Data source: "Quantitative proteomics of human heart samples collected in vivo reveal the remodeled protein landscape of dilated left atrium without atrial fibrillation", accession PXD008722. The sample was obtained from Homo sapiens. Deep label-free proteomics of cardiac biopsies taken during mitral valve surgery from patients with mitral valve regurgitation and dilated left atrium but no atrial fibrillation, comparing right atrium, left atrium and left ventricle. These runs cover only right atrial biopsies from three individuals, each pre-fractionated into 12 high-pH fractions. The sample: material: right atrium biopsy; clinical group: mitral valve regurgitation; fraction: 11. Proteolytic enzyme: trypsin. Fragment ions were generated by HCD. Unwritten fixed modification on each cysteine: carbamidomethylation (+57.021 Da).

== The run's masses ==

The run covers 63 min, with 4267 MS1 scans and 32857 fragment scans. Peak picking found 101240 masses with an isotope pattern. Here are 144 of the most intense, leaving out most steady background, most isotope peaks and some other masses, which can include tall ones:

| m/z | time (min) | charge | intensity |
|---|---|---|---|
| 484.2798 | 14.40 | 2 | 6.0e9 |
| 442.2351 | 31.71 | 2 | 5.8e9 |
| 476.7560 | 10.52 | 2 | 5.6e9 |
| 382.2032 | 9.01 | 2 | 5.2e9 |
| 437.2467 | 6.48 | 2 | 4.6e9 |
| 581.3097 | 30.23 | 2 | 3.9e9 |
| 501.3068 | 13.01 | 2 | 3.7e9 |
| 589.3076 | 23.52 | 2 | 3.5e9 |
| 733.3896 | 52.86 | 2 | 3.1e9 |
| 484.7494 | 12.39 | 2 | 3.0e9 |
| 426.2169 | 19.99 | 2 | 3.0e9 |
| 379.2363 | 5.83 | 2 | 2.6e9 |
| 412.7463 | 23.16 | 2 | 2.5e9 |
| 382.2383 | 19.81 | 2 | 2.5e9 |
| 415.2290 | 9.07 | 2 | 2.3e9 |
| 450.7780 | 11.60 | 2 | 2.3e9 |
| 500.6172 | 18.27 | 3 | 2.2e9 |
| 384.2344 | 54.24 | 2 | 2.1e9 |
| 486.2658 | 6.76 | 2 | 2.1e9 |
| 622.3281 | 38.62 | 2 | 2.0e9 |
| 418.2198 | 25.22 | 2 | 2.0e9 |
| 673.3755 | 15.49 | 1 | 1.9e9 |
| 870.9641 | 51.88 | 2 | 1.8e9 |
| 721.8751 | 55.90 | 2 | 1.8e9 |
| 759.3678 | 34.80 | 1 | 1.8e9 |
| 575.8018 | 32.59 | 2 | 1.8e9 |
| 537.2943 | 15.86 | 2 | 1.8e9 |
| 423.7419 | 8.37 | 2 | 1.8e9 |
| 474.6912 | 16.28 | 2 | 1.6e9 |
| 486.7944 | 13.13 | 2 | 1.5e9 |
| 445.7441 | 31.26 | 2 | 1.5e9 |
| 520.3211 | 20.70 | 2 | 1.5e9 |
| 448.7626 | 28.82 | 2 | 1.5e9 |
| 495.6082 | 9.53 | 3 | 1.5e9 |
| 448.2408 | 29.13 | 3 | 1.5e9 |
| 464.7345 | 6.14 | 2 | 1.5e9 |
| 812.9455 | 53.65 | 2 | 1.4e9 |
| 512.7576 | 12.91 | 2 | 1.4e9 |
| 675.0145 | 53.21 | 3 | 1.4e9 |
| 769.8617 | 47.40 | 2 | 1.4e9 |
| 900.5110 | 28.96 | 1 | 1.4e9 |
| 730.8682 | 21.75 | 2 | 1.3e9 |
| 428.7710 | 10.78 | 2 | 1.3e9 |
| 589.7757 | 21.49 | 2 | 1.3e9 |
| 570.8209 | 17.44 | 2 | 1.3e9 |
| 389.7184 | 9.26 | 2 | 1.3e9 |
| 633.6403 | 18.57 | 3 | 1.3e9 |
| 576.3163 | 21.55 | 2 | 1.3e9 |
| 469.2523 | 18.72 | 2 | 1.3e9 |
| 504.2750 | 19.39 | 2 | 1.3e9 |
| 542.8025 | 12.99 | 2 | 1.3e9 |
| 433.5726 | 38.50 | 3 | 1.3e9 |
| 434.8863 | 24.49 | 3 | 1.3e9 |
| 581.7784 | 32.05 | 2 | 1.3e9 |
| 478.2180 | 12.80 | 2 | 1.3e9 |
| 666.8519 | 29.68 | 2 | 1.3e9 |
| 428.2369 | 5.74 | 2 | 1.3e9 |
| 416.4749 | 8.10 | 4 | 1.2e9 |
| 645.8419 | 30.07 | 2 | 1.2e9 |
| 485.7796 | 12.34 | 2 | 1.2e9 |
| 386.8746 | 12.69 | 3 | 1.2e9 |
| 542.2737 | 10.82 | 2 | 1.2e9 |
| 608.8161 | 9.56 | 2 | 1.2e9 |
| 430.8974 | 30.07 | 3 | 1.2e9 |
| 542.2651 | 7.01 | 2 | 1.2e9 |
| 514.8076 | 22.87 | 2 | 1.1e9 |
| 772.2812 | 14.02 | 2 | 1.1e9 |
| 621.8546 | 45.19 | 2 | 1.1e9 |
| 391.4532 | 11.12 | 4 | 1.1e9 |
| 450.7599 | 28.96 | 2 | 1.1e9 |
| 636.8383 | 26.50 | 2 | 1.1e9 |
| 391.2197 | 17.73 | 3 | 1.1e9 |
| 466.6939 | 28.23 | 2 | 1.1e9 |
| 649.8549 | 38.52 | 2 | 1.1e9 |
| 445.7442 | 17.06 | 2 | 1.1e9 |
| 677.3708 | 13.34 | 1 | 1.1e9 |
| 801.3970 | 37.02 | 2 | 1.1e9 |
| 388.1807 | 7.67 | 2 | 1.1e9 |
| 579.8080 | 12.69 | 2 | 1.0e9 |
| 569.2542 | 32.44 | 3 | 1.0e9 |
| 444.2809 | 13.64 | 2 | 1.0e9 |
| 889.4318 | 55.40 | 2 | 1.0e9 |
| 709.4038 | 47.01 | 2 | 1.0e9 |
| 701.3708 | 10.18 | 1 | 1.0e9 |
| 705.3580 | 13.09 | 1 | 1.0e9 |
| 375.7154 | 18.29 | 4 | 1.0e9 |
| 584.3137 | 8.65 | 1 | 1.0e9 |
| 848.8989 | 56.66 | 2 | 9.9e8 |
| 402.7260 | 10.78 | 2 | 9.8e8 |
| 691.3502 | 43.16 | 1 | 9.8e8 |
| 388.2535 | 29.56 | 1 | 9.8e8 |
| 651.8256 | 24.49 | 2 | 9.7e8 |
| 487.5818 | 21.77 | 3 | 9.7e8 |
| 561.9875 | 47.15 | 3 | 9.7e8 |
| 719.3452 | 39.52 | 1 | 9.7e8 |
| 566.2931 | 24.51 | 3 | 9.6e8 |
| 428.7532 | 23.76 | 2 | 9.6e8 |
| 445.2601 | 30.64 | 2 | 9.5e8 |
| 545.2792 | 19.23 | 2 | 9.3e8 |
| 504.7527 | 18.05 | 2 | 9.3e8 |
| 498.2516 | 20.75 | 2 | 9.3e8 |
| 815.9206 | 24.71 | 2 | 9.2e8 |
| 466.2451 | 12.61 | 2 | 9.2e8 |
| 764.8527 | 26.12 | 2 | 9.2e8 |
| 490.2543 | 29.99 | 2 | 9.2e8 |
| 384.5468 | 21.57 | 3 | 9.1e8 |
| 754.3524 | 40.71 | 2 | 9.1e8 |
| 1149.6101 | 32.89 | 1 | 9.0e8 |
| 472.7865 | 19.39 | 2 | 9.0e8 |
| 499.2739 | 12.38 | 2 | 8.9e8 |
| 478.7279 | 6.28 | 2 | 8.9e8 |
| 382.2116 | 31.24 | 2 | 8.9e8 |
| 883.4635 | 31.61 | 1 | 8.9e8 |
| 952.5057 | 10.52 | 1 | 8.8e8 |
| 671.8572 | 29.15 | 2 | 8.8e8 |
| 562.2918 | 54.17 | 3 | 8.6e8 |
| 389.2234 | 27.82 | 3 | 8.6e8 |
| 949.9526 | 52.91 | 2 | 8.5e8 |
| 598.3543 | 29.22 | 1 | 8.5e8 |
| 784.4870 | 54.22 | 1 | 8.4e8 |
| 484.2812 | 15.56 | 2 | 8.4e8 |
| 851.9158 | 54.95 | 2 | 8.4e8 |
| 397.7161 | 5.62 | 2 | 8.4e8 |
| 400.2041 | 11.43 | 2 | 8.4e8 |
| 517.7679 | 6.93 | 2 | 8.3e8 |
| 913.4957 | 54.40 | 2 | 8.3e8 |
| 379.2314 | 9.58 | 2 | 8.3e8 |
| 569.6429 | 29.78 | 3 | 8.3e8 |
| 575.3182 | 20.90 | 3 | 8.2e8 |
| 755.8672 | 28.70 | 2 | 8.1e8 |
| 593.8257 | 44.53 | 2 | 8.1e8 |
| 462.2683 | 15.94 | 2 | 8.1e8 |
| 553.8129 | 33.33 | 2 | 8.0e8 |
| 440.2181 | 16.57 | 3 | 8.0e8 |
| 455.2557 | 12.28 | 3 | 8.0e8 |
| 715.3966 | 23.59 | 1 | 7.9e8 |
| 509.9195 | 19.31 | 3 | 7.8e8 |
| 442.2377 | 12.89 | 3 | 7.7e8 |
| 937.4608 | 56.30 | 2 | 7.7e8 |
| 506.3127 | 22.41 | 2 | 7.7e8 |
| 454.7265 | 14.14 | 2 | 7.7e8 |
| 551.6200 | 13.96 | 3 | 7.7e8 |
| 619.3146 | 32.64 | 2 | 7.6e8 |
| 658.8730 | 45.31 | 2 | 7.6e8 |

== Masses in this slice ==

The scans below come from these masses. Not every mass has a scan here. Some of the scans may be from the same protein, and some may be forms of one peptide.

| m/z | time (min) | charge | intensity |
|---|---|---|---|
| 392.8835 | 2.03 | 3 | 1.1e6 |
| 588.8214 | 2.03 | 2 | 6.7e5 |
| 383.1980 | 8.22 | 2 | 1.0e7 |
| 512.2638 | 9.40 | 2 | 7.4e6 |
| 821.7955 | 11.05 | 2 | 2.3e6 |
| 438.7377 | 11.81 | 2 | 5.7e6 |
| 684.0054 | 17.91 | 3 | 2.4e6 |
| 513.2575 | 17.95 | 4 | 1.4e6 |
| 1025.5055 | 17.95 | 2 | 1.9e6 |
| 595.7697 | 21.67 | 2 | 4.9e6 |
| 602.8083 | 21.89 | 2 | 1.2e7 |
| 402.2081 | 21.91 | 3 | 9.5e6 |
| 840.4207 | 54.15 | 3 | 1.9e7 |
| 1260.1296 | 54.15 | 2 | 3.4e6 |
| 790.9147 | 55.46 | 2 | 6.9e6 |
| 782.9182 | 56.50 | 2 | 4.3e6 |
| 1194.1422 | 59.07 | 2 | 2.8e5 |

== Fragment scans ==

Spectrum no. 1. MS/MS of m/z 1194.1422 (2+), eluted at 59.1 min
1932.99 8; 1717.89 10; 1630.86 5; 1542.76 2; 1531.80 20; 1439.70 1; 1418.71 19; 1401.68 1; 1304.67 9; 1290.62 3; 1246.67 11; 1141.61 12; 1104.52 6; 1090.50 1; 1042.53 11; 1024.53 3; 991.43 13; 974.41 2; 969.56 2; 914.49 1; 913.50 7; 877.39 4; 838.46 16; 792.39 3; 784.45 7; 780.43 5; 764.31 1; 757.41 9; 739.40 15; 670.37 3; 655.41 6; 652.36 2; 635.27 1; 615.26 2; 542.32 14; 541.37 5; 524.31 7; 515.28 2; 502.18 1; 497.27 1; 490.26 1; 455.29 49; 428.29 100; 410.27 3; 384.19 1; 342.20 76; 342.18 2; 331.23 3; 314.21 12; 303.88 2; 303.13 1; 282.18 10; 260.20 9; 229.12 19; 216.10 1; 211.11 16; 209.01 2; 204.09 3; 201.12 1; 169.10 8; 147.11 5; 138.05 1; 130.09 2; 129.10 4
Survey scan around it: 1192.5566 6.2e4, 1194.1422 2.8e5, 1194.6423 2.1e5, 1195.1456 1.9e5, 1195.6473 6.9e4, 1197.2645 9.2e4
Assignment: [Acetyl]-SVLISQSVINYVEEENIPALK, 0.99
Peak annotations: 428.29 is y4, 342.20 is b3, 455.29 is b4, 1531.80 is y13, 229.12 is b2, 1418.71 is y12, 211.11 is b2-H2O, 838.46 is b8-H2O, 739.40 is b7-H2O, 542.32 is b5, 314.21 is a3, 1141.61 is y10, 1246.67 is b11, 1042.53 is y9, 1717.89 is y15, 282.18 is int. IPA, 1304.67 is y11, 757.41 is b7, 260.20 is y2, 1932.99 is y17, 169.10 is int. PA, 524.31 is b5-H2O, 913.50 is y8, 784.45 is y7, 655.41 is y6, 541.37 is y5, 147.11 is y1, 1630.86 is y14, 129.10 is y1-H2O, 670.37 is b6, 410.27 is y4-H2O, 331.23 is y3, 1024.53 is y9-H2O, 969.56 is b9, 652.36 is b6-H2O, 130.09 is y1-NH3, 201.12 is a2, 1401.68 is y12-NH3, 490.26 is int. VINY, 216.10 is int. SQ, 502.18 is int. EEEN, 303.13 is int. SQS

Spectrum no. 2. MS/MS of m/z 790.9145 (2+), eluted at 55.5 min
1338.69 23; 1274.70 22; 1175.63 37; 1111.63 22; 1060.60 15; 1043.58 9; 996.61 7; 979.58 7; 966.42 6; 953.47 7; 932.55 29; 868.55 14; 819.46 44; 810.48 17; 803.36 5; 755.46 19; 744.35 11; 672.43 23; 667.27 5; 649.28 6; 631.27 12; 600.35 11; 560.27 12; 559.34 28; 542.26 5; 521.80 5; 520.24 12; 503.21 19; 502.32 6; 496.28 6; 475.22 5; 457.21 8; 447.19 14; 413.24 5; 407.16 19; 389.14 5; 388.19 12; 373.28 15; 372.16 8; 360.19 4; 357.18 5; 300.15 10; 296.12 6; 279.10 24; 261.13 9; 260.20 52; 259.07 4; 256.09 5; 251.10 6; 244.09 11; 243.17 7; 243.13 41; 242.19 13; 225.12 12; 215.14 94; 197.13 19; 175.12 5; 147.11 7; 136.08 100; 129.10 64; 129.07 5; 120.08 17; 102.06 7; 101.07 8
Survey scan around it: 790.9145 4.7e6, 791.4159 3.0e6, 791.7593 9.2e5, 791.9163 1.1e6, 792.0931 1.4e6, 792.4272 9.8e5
Assignment: ELYDQIM[Oxidation]LGEIKL, 0.99
Peak annotations: 136.08 is Y immonium, 215.14 is a2, 260.20 is y2, 819.46 is y7, 243.13 is b2, 1175.63 is y10, 932.55 is y8, 559.34 is y5, 279.10 is int. YD, 672.43 is y6, 1338.69 is y11, 1111.63 is y10-CH4SO, 1274.70 is y11-CH4SO, 407.16 is int. YDQ, 503.21 is b4-H2O, 755.46 is y7-CH4SO, 373.28 is y3, 1060.60 is y9, 868.55 is y8-CH4SO, 447.19 is int. M[Oxidation]LGE, 242.19 is y2-H2O, 225.12 is b2-H2O, 520.24 is int. LYDQ, 388.19 is b3-H2O, 631.27 is b5-H2O, 744.35 is b6-H2O, 244.09 is int. DQ, 300.15 is int. LGE, 261.13 is int. IM[Oxidation], 1043.58 is y9-NH3, 101.07 is Q immonium, 996.61 is y9-CH4SO, 102.06 is a1, 243.17 is y2-NH3, 649.28 is b5, 502.32 is y4, 251.10 is int. YD-CO, 357.18 is int. DQI, 521.80 is y9-H2O++, 413.24 is int. LGEI

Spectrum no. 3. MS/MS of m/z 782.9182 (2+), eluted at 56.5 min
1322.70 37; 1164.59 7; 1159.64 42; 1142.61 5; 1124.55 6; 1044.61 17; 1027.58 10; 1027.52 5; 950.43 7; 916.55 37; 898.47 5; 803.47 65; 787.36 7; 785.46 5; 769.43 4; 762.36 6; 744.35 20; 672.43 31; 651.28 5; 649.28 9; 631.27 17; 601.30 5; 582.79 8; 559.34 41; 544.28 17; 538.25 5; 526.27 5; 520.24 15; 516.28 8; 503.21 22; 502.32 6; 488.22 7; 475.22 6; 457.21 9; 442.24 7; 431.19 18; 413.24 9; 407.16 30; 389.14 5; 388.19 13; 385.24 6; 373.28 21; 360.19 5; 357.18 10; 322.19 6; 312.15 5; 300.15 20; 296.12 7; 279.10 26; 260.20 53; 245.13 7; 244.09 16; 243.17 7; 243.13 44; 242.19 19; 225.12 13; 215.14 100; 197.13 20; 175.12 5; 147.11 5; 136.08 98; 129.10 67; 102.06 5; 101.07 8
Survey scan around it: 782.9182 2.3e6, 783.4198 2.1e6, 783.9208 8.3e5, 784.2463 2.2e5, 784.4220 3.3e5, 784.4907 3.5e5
Compared with scan 2, the neutral mass is about 15.99 Da lighter. Shared peaks include scan 2's b2, b5, y2, y3, y4, y5 and y6. Moved by the same mass: that scan's y7 to 803.47, y8 to 916.55, y9 to 1044.61, y10 to 1159.64, y11 to 1322.70.
Assignment: ELYDQIMLGEIKL, 0.99
Peak annotations: 215.14 is a2, 136.08 is Y immonium, 803.47 is y7, 260.20 is y2, 243.13 is b2, 1159.64 is y10, 559.34 is y5, 1322.70 is y11, 916.55 is y8, 672.43 is y6, 407.16 is int. YDQ, 279.10 is int. YD, 503.21 is b4-H2O, 373.28 is y3, 300.15 is int. LGE, 744.35 is b6-H2O, 242.19 is y2-H2O, 431.19 is int. MLGE, 631.27 is b5-H2O, 1044.61 is y9, 244.09 is int. DQ, 520.24 is int. LYDQ, 225.12 is b2-H2O, 388.19 is b3-H2O, 357.18 is int. DQI, 1027.58 is y9-NH3, 413.24 is int. LGEI, 649.28 is b5, 101.07 is Q immonium, 245.13 is int. IM, 488.22 is int. DQIM, 243.17 is y2-NH3, 762.36 is b6, 502.32 is y4, 102.06 is a1, 785.46 is y7-H2O, 1142.61 is y10-NH3

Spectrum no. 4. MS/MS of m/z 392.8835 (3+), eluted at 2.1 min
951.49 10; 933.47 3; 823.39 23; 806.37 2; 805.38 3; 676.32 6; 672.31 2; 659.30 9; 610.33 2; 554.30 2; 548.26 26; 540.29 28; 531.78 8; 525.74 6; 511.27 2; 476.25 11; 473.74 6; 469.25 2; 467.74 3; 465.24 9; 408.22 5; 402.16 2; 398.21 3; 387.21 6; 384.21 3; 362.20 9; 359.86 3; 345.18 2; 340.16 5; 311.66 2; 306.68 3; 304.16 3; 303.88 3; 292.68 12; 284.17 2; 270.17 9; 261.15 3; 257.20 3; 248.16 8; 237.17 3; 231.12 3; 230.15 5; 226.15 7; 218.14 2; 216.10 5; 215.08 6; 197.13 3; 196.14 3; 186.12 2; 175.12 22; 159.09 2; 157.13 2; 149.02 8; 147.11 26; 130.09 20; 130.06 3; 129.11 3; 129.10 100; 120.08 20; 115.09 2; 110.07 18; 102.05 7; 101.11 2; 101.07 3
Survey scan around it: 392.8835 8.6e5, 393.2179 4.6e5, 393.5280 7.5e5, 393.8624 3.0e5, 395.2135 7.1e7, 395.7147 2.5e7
Assignment: PKKFQGENTK, 0.99
Peak annotations: 129.10 is y1-H2O, 540.29 is y9++, 147.11 is y1, 548.26 is y5, 823.39 is y7, 130.09 is y1-NH3, 120.08 is F immonium, 476.25 is y8++, 951.49 is y8, 659.30 is y6-NH3, 362.20 is y3, 465.24 is b8++, 248.16 is y2, 531.78 is y9-NH3++, 102.05 is E immonium, 226.15 is b2, 387.21 is p-NH3+++, 676.32 is y6, 408.22 is b7++, 216.10 is int. NT, 230.15 is y2-H2O, 101.07 is Q immonium, 257.20 is int. KK, 467.74 is y8-NH3++, 306.68 is b5-NH3++, 933.47 is y8-H2O, 805.38 is y7-H2O, 101.11 is K immonium, 345.18 is y3-NH3, 806.37 is y7-NH3, 402.16 is int. GENT

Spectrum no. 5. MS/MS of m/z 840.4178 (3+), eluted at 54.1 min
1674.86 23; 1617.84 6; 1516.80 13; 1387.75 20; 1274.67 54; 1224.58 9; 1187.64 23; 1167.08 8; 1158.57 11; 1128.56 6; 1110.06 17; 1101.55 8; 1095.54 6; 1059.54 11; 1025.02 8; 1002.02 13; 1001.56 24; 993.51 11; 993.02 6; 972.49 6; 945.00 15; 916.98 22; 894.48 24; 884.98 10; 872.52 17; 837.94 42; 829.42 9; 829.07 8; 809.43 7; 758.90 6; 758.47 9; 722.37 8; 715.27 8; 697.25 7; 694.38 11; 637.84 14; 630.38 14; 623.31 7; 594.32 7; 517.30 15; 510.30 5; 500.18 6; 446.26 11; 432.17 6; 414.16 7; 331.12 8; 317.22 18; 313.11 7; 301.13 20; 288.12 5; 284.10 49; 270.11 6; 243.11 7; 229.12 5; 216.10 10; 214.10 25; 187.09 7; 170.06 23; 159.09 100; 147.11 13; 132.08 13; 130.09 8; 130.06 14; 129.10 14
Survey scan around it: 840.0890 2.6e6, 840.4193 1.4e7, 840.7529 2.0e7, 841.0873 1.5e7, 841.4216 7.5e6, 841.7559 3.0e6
Assignment: WNTDNTLGTEISWENKLAEGLK, 0.99
Peak annotations: 159.09 is W immonium, 1274.67 is y11, 284.10 is b2-NH3, 837.94 is y15++, 894.48 is y16++, 1001.56 is y9, 1187.64 is y10, 1674.86 is y15, 301.13 is b2, 1387.75 is y12, 317.22 is y3, 1110.06 is y20++, 872.52 is y8, 517.30 is y5, 945.00 is y17++, 129.10 is y1-H2O, 630.38 is y6, 637.84 is y11++, 1002.02 is y18++, 147.11 is y1, 1516.80 is y13, 446.26 is y4, 993.51 is y18-NH3++, 1059.54 is y19++, 694.38 is y12++, 1158.57 is y21-NH3++, 216.10 is int. NT, 829.42 is y15-NH3++, 758.47 is y7, 1167.08 is y21++, 715.27 is b6-NH3, 130.09 is y1-NH3, 331.12 is int. NTD, 1101.55 is y20-NH3++, 594.32 is y10++, 313.11 is int. NTD-H2O, 809.43 is y14++, 500.18 is b4-NH3, 1617.84 is y14, 432.17 is int. TDNT, 758.90 is y13++, 270.11 is int. GTE-H2O, 993.02 is y18-H2O++, 288.12 is int. GTE

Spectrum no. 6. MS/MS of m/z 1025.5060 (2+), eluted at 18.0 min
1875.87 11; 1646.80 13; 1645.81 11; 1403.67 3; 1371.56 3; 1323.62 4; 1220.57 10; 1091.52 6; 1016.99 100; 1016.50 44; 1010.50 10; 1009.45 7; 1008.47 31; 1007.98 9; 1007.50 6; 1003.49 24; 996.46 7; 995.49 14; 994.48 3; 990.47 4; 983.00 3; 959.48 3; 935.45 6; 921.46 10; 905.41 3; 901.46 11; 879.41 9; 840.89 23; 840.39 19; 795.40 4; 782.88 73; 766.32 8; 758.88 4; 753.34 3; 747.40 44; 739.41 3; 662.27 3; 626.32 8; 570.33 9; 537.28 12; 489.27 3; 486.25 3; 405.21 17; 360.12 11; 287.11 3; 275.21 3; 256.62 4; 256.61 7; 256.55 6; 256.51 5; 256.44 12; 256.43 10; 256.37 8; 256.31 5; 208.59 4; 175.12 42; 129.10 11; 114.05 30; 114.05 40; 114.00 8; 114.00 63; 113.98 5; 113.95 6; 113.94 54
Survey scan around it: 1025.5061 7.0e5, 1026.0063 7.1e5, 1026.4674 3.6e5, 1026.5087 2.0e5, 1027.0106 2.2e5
Assignment: KLEDSTRETQSQLETER, 0.99
Peak annotations: 1016.99 is p-NH3++, 782.88 is y13++, 1016.50 is p-H2O++, 175.12 is y1, 840.89 is y14++ isotope, 840.39 is y14++, 405.21 is y3, 1875.87 is b16, 1645.81 is b14, 1220.57 is y10, 1091.52 is y9, 758.88 is b13++, 990.47 is y8, 959.48 is b8, 486.25 is b4, 1403.67 is b12

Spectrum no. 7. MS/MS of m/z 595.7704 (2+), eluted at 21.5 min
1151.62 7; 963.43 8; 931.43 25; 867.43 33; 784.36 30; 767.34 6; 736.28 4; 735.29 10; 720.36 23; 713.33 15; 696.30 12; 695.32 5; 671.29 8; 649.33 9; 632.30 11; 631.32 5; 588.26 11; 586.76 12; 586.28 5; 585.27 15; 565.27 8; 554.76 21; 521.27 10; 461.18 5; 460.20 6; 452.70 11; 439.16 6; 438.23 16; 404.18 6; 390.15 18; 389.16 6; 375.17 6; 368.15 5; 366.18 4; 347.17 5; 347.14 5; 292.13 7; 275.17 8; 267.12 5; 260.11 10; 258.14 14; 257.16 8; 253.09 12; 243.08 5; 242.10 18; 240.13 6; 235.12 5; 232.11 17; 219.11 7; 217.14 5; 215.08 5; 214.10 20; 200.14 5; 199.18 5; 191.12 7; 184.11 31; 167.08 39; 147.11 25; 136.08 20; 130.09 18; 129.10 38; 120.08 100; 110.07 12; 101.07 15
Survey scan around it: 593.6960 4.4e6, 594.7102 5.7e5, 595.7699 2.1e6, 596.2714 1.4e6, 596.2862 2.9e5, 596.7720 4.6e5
Assignment: QMFAQM[Oxidation]YQK, 0.99
Peak annotations: 120.08 is F immonium, 129.10 is y1-H2O, 867.43 is y7-CH4SO, 784.36 is y6, 147.11 is y1, 931.43 is y7, 720.36 is y6-CH4SO, 136.08 is Y immonium, 130.09 is y1-NH3, 242.10 is b2-H2O, 390.15 is b3-NH3, 232.11 is a2, 438.23 is y3, 585.27 is y4, 101.07 is a1, 713.33 is y5, 258.14 is y2-NH3, 696.30 is y5-NH3, 586.76 is p-H2O++, 588.26 is b5-H2O, 521.27 is y4-CH4SO, 260.11 is b2, 735.29 is b6-H2O, 649.33 is y5-CH4SO, 275.17 is y2, 257.16 is y2-H2O, 191.12 is int. FA-CO, 292.13 is int. YQ, 219.11 is int. FA, 439.16 is int. QM[Oxidation]Y, 460.20 is b4-H2O, 389.16 is b3-H2O, 767.34 is y6-NH3, 243.08 is b2-NH3, 461.18 is b4-NH3, 347.17 is int. FAQ, 347.14 is int. AQM[Oxidation], 736.28 is b6-NH3

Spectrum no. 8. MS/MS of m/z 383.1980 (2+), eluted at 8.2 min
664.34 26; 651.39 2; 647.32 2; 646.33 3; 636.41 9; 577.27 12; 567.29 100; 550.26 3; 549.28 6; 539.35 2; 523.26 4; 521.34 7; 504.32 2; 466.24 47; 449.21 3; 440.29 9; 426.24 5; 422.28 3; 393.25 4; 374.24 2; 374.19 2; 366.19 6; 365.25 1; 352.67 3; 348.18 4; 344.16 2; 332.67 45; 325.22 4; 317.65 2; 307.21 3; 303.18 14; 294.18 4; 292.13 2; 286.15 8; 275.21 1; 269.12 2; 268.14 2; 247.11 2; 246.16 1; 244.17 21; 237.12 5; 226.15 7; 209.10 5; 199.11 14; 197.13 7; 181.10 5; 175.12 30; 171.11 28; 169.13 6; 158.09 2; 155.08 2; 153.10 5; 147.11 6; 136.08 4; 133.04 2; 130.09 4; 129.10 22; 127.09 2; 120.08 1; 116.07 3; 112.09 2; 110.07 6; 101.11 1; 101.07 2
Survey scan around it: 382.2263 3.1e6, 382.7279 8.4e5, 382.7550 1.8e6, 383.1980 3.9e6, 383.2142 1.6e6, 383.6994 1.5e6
Assignment: no reliable match
Several fragments fit a peptide of similar m/z: KPVPVPK/2 at m/z 382.75, with 147.11 is y1, 226.15 is b2, 244.17 is y2, 325.22 is b3, 422.28 is b4, 440.29 is y4, 521.34 is b5, 539.35 is y5, 636.41 is y6

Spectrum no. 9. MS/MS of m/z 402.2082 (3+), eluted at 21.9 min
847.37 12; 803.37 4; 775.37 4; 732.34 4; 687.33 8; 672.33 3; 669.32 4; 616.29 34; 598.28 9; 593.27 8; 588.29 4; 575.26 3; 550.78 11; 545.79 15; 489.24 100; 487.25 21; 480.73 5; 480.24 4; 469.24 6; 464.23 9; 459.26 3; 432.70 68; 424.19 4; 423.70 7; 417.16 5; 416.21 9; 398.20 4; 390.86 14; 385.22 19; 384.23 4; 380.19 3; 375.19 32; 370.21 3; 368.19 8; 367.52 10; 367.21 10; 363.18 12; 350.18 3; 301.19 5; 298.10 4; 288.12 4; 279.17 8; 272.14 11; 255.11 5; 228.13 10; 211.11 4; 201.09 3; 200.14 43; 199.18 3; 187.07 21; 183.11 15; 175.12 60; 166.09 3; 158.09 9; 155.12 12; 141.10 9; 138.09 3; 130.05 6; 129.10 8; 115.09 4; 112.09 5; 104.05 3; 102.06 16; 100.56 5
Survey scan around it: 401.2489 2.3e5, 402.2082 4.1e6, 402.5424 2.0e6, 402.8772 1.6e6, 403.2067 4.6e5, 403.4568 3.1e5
Assignment: NLIDRETGMR, 0.99
Peak annotations: 489.24 is y8++, 432.70 is y7++, 175.12 is y1, 200.14 is a2, 375.19 is y6++, 385.22 is int. IDR, 102.06 is E immonium, 545.79 is y9++, 363.18 is y3, 847.37 is y7-NH3, 272.14 is int. DR, 228.13 is b2, 158.09 is y1-NH3, 464.23 is y4, 593.27 is y5, 423.70 is y7-H2O++, 112.09 is R-NH3 immonium, 480.73 is y8-NH3++, 480.24 is y8-H2O++, 211.11 is b2-NH3, 424.19 is y7-NH3++, 732.34 is y6-NH3, 288.12 is int. ETG, 575.26 is y5-H2O, 104.05 is M immonium

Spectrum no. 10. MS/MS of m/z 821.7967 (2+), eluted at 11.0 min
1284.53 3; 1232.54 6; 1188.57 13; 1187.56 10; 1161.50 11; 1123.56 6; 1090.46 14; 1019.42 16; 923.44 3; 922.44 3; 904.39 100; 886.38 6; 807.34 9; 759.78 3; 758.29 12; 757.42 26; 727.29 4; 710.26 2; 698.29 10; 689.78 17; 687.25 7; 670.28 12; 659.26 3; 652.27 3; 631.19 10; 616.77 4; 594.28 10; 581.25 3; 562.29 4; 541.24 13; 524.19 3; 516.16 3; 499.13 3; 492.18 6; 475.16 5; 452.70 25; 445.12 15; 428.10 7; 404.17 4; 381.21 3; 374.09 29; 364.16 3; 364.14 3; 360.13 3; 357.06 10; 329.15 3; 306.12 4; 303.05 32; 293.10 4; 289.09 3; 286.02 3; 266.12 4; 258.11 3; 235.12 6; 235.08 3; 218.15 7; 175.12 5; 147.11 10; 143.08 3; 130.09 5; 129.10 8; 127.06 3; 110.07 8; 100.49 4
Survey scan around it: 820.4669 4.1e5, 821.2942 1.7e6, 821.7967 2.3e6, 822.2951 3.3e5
Assignment: no confident match

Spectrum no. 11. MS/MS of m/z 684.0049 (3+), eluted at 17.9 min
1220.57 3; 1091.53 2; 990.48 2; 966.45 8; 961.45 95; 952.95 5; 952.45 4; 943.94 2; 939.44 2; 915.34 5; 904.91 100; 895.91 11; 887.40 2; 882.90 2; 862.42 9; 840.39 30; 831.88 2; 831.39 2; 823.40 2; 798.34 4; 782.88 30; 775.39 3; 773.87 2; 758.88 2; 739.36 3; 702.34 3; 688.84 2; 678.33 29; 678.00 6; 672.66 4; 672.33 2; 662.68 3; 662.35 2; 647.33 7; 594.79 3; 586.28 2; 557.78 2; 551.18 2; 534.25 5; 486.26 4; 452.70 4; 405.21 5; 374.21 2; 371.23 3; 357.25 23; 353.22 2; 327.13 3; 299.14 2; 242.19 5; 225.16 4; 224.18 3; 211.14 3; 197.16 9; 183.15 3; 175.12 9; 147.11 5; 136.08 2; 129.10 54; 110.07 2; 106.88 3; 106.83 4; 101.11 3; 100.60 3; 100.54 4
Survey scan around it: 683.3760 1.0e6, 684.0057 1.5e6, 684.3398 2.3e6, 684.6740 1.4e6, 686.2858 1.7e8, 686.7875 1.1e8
The same neutral mass as scan 6, at another charge and at about the same time. The peaks in common include scan 6's b13++, y1, y3, y8, y9, y10, y13++ and y14++.
Assignment: KLEDSTRETQSQLETER, 0.99
Peak annotations: 904.91 is y15++, 961.45 is y16++, 782.88 is y13++, 840.39 is y14++, 678.33 is p-NH3+++, 895.91 is y15-H2O++, 862.42 is y7, 175.12 is y1, 647.33 is y5, 678.00 is p-H2O+++, 952.95 is y16-NH3++, 405.21 is y3, 242.19 is b2, 534.25 is y4, 225.16 is b2-NH3, 486.26 is b4, 952.45 is y16-H2O++, 101.11 is a1, 594.79 is b10++, 702.34 is b12++, 224.18 is b2-H2O, 739.36 is y12++, 775.39 is y6, 371.23 is b3, 1220.57 is y10, 1091.53 is y9, 831.88 is y14-NH3++, 688.84 is y11++, 990.48 is y8, 823.40 is b14++, 353.22 is b3-H2O, 831.39 is y14-H2O++, 586.28 is b10-NH3++, 773.87 is y13-H2O++, 758.88 is b13++

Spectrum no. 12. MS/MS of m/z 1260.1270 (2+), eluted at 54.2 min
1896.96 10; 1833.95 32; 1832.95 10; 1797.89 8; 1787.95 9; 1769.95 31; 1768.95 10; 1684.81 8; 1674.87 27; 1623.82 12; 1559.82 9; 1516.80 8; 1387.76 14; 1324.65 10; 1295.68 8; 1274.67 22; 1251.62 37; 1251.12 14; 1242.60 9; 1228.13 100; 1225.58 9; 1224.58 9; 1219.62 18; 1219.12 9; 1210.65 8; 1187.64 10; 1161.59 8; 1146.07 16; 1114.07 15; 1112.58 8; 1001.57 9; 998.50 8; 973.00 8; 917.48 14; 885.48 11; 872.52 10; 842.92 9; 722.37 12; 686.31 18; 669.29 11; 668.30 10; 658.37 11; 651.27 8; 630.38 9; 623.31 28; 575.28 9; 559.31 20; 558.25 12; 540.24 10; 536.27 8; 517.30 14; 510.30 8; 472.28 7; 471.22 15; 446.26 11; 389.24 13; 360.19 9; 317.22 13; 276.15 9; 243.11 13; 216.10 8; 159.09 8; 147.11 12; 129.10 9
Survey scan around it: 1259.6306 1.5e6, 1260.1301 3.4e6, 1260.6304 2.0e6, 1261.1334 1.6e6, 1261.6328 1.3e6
Same neutral mass as scan 5, at another charge and at about the same time. Recurring here: that scan's y6, y8, y9, y10, y11, y12, y13 and y15.
Assignment: WNTDNTLGTEISWENKLAEGLK, 0.99
Peak annotations: 1251.62 is p-NH3++, 1769.95 is y16-H2O, 1674.87 is y15, 1274.67 is y11, 1251.12 is p-H2O++, 517.30 is y5, 1387.76 is y12, 317.22 is y3, 147.11 is y1, 885.48 is y16-H2O++, 446.26 is y4, 872.52 is y8, 1187.64 is y10, 1787.95 is y16, 630.38 is y6, 129.10 is y1-H2O, 1001.57 is y9, 159.09 is W immonium, 1516.80 is y13

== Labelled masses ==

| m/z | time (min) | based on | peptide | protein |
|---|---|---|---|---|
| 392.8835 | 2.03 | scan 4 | PKKFQGENTK | CCDC124 |
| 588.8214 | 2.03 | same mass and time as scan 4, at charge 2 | PKKFQGENTK | CCDC124 |
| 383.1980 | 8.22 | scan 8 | unknown | - |
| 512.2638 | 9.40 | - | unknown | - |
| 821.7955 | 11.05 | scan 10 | unknown | - |
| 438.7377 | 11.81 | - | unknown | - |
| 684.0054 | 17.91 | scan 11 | KLEDSTRETQSQLETER | DSP |
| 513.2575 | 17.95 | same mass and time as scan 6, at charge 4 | KLEDSTRETQSQLETER | DSP |
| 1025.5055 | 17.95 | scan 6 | KLEDSTRETQSQLETER | DSP |
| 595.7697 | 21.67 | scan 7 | QMFAQM[Oxidation]YQK | ANXA7 |
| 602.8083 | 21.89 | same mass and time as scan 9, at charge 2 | NLIDRETGMR | DSP |
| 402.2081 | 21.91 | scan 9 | NLIDRETGMR | DSP |
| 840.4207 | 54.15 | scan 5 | WNTDNTLGTEISWENKLAEGLK | VDAC3 |
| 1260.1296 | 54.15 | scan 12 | WNTDNTLGTEISWENKLAEGLK | VDAC3 |
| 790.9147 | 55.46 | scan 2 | ELYDQIM[Oxidation]LGEIKL | SLC27A6 |
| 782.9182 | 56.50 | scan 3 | ELYDQIMLGEIKL | SLC27A6 |
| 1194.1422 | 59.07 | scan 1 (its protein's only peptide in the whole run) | [Acetyl]-SVLISQSVINYVEEENIPALK | KIDINS220 (rests on one peptide) |

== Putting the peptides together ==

- Scans 6, 9 and 11: 2 peptides of Desmoplakin (DSP, P15924). These scans cover residues 1916-1932 and 2114-2123 of its 2871 residues.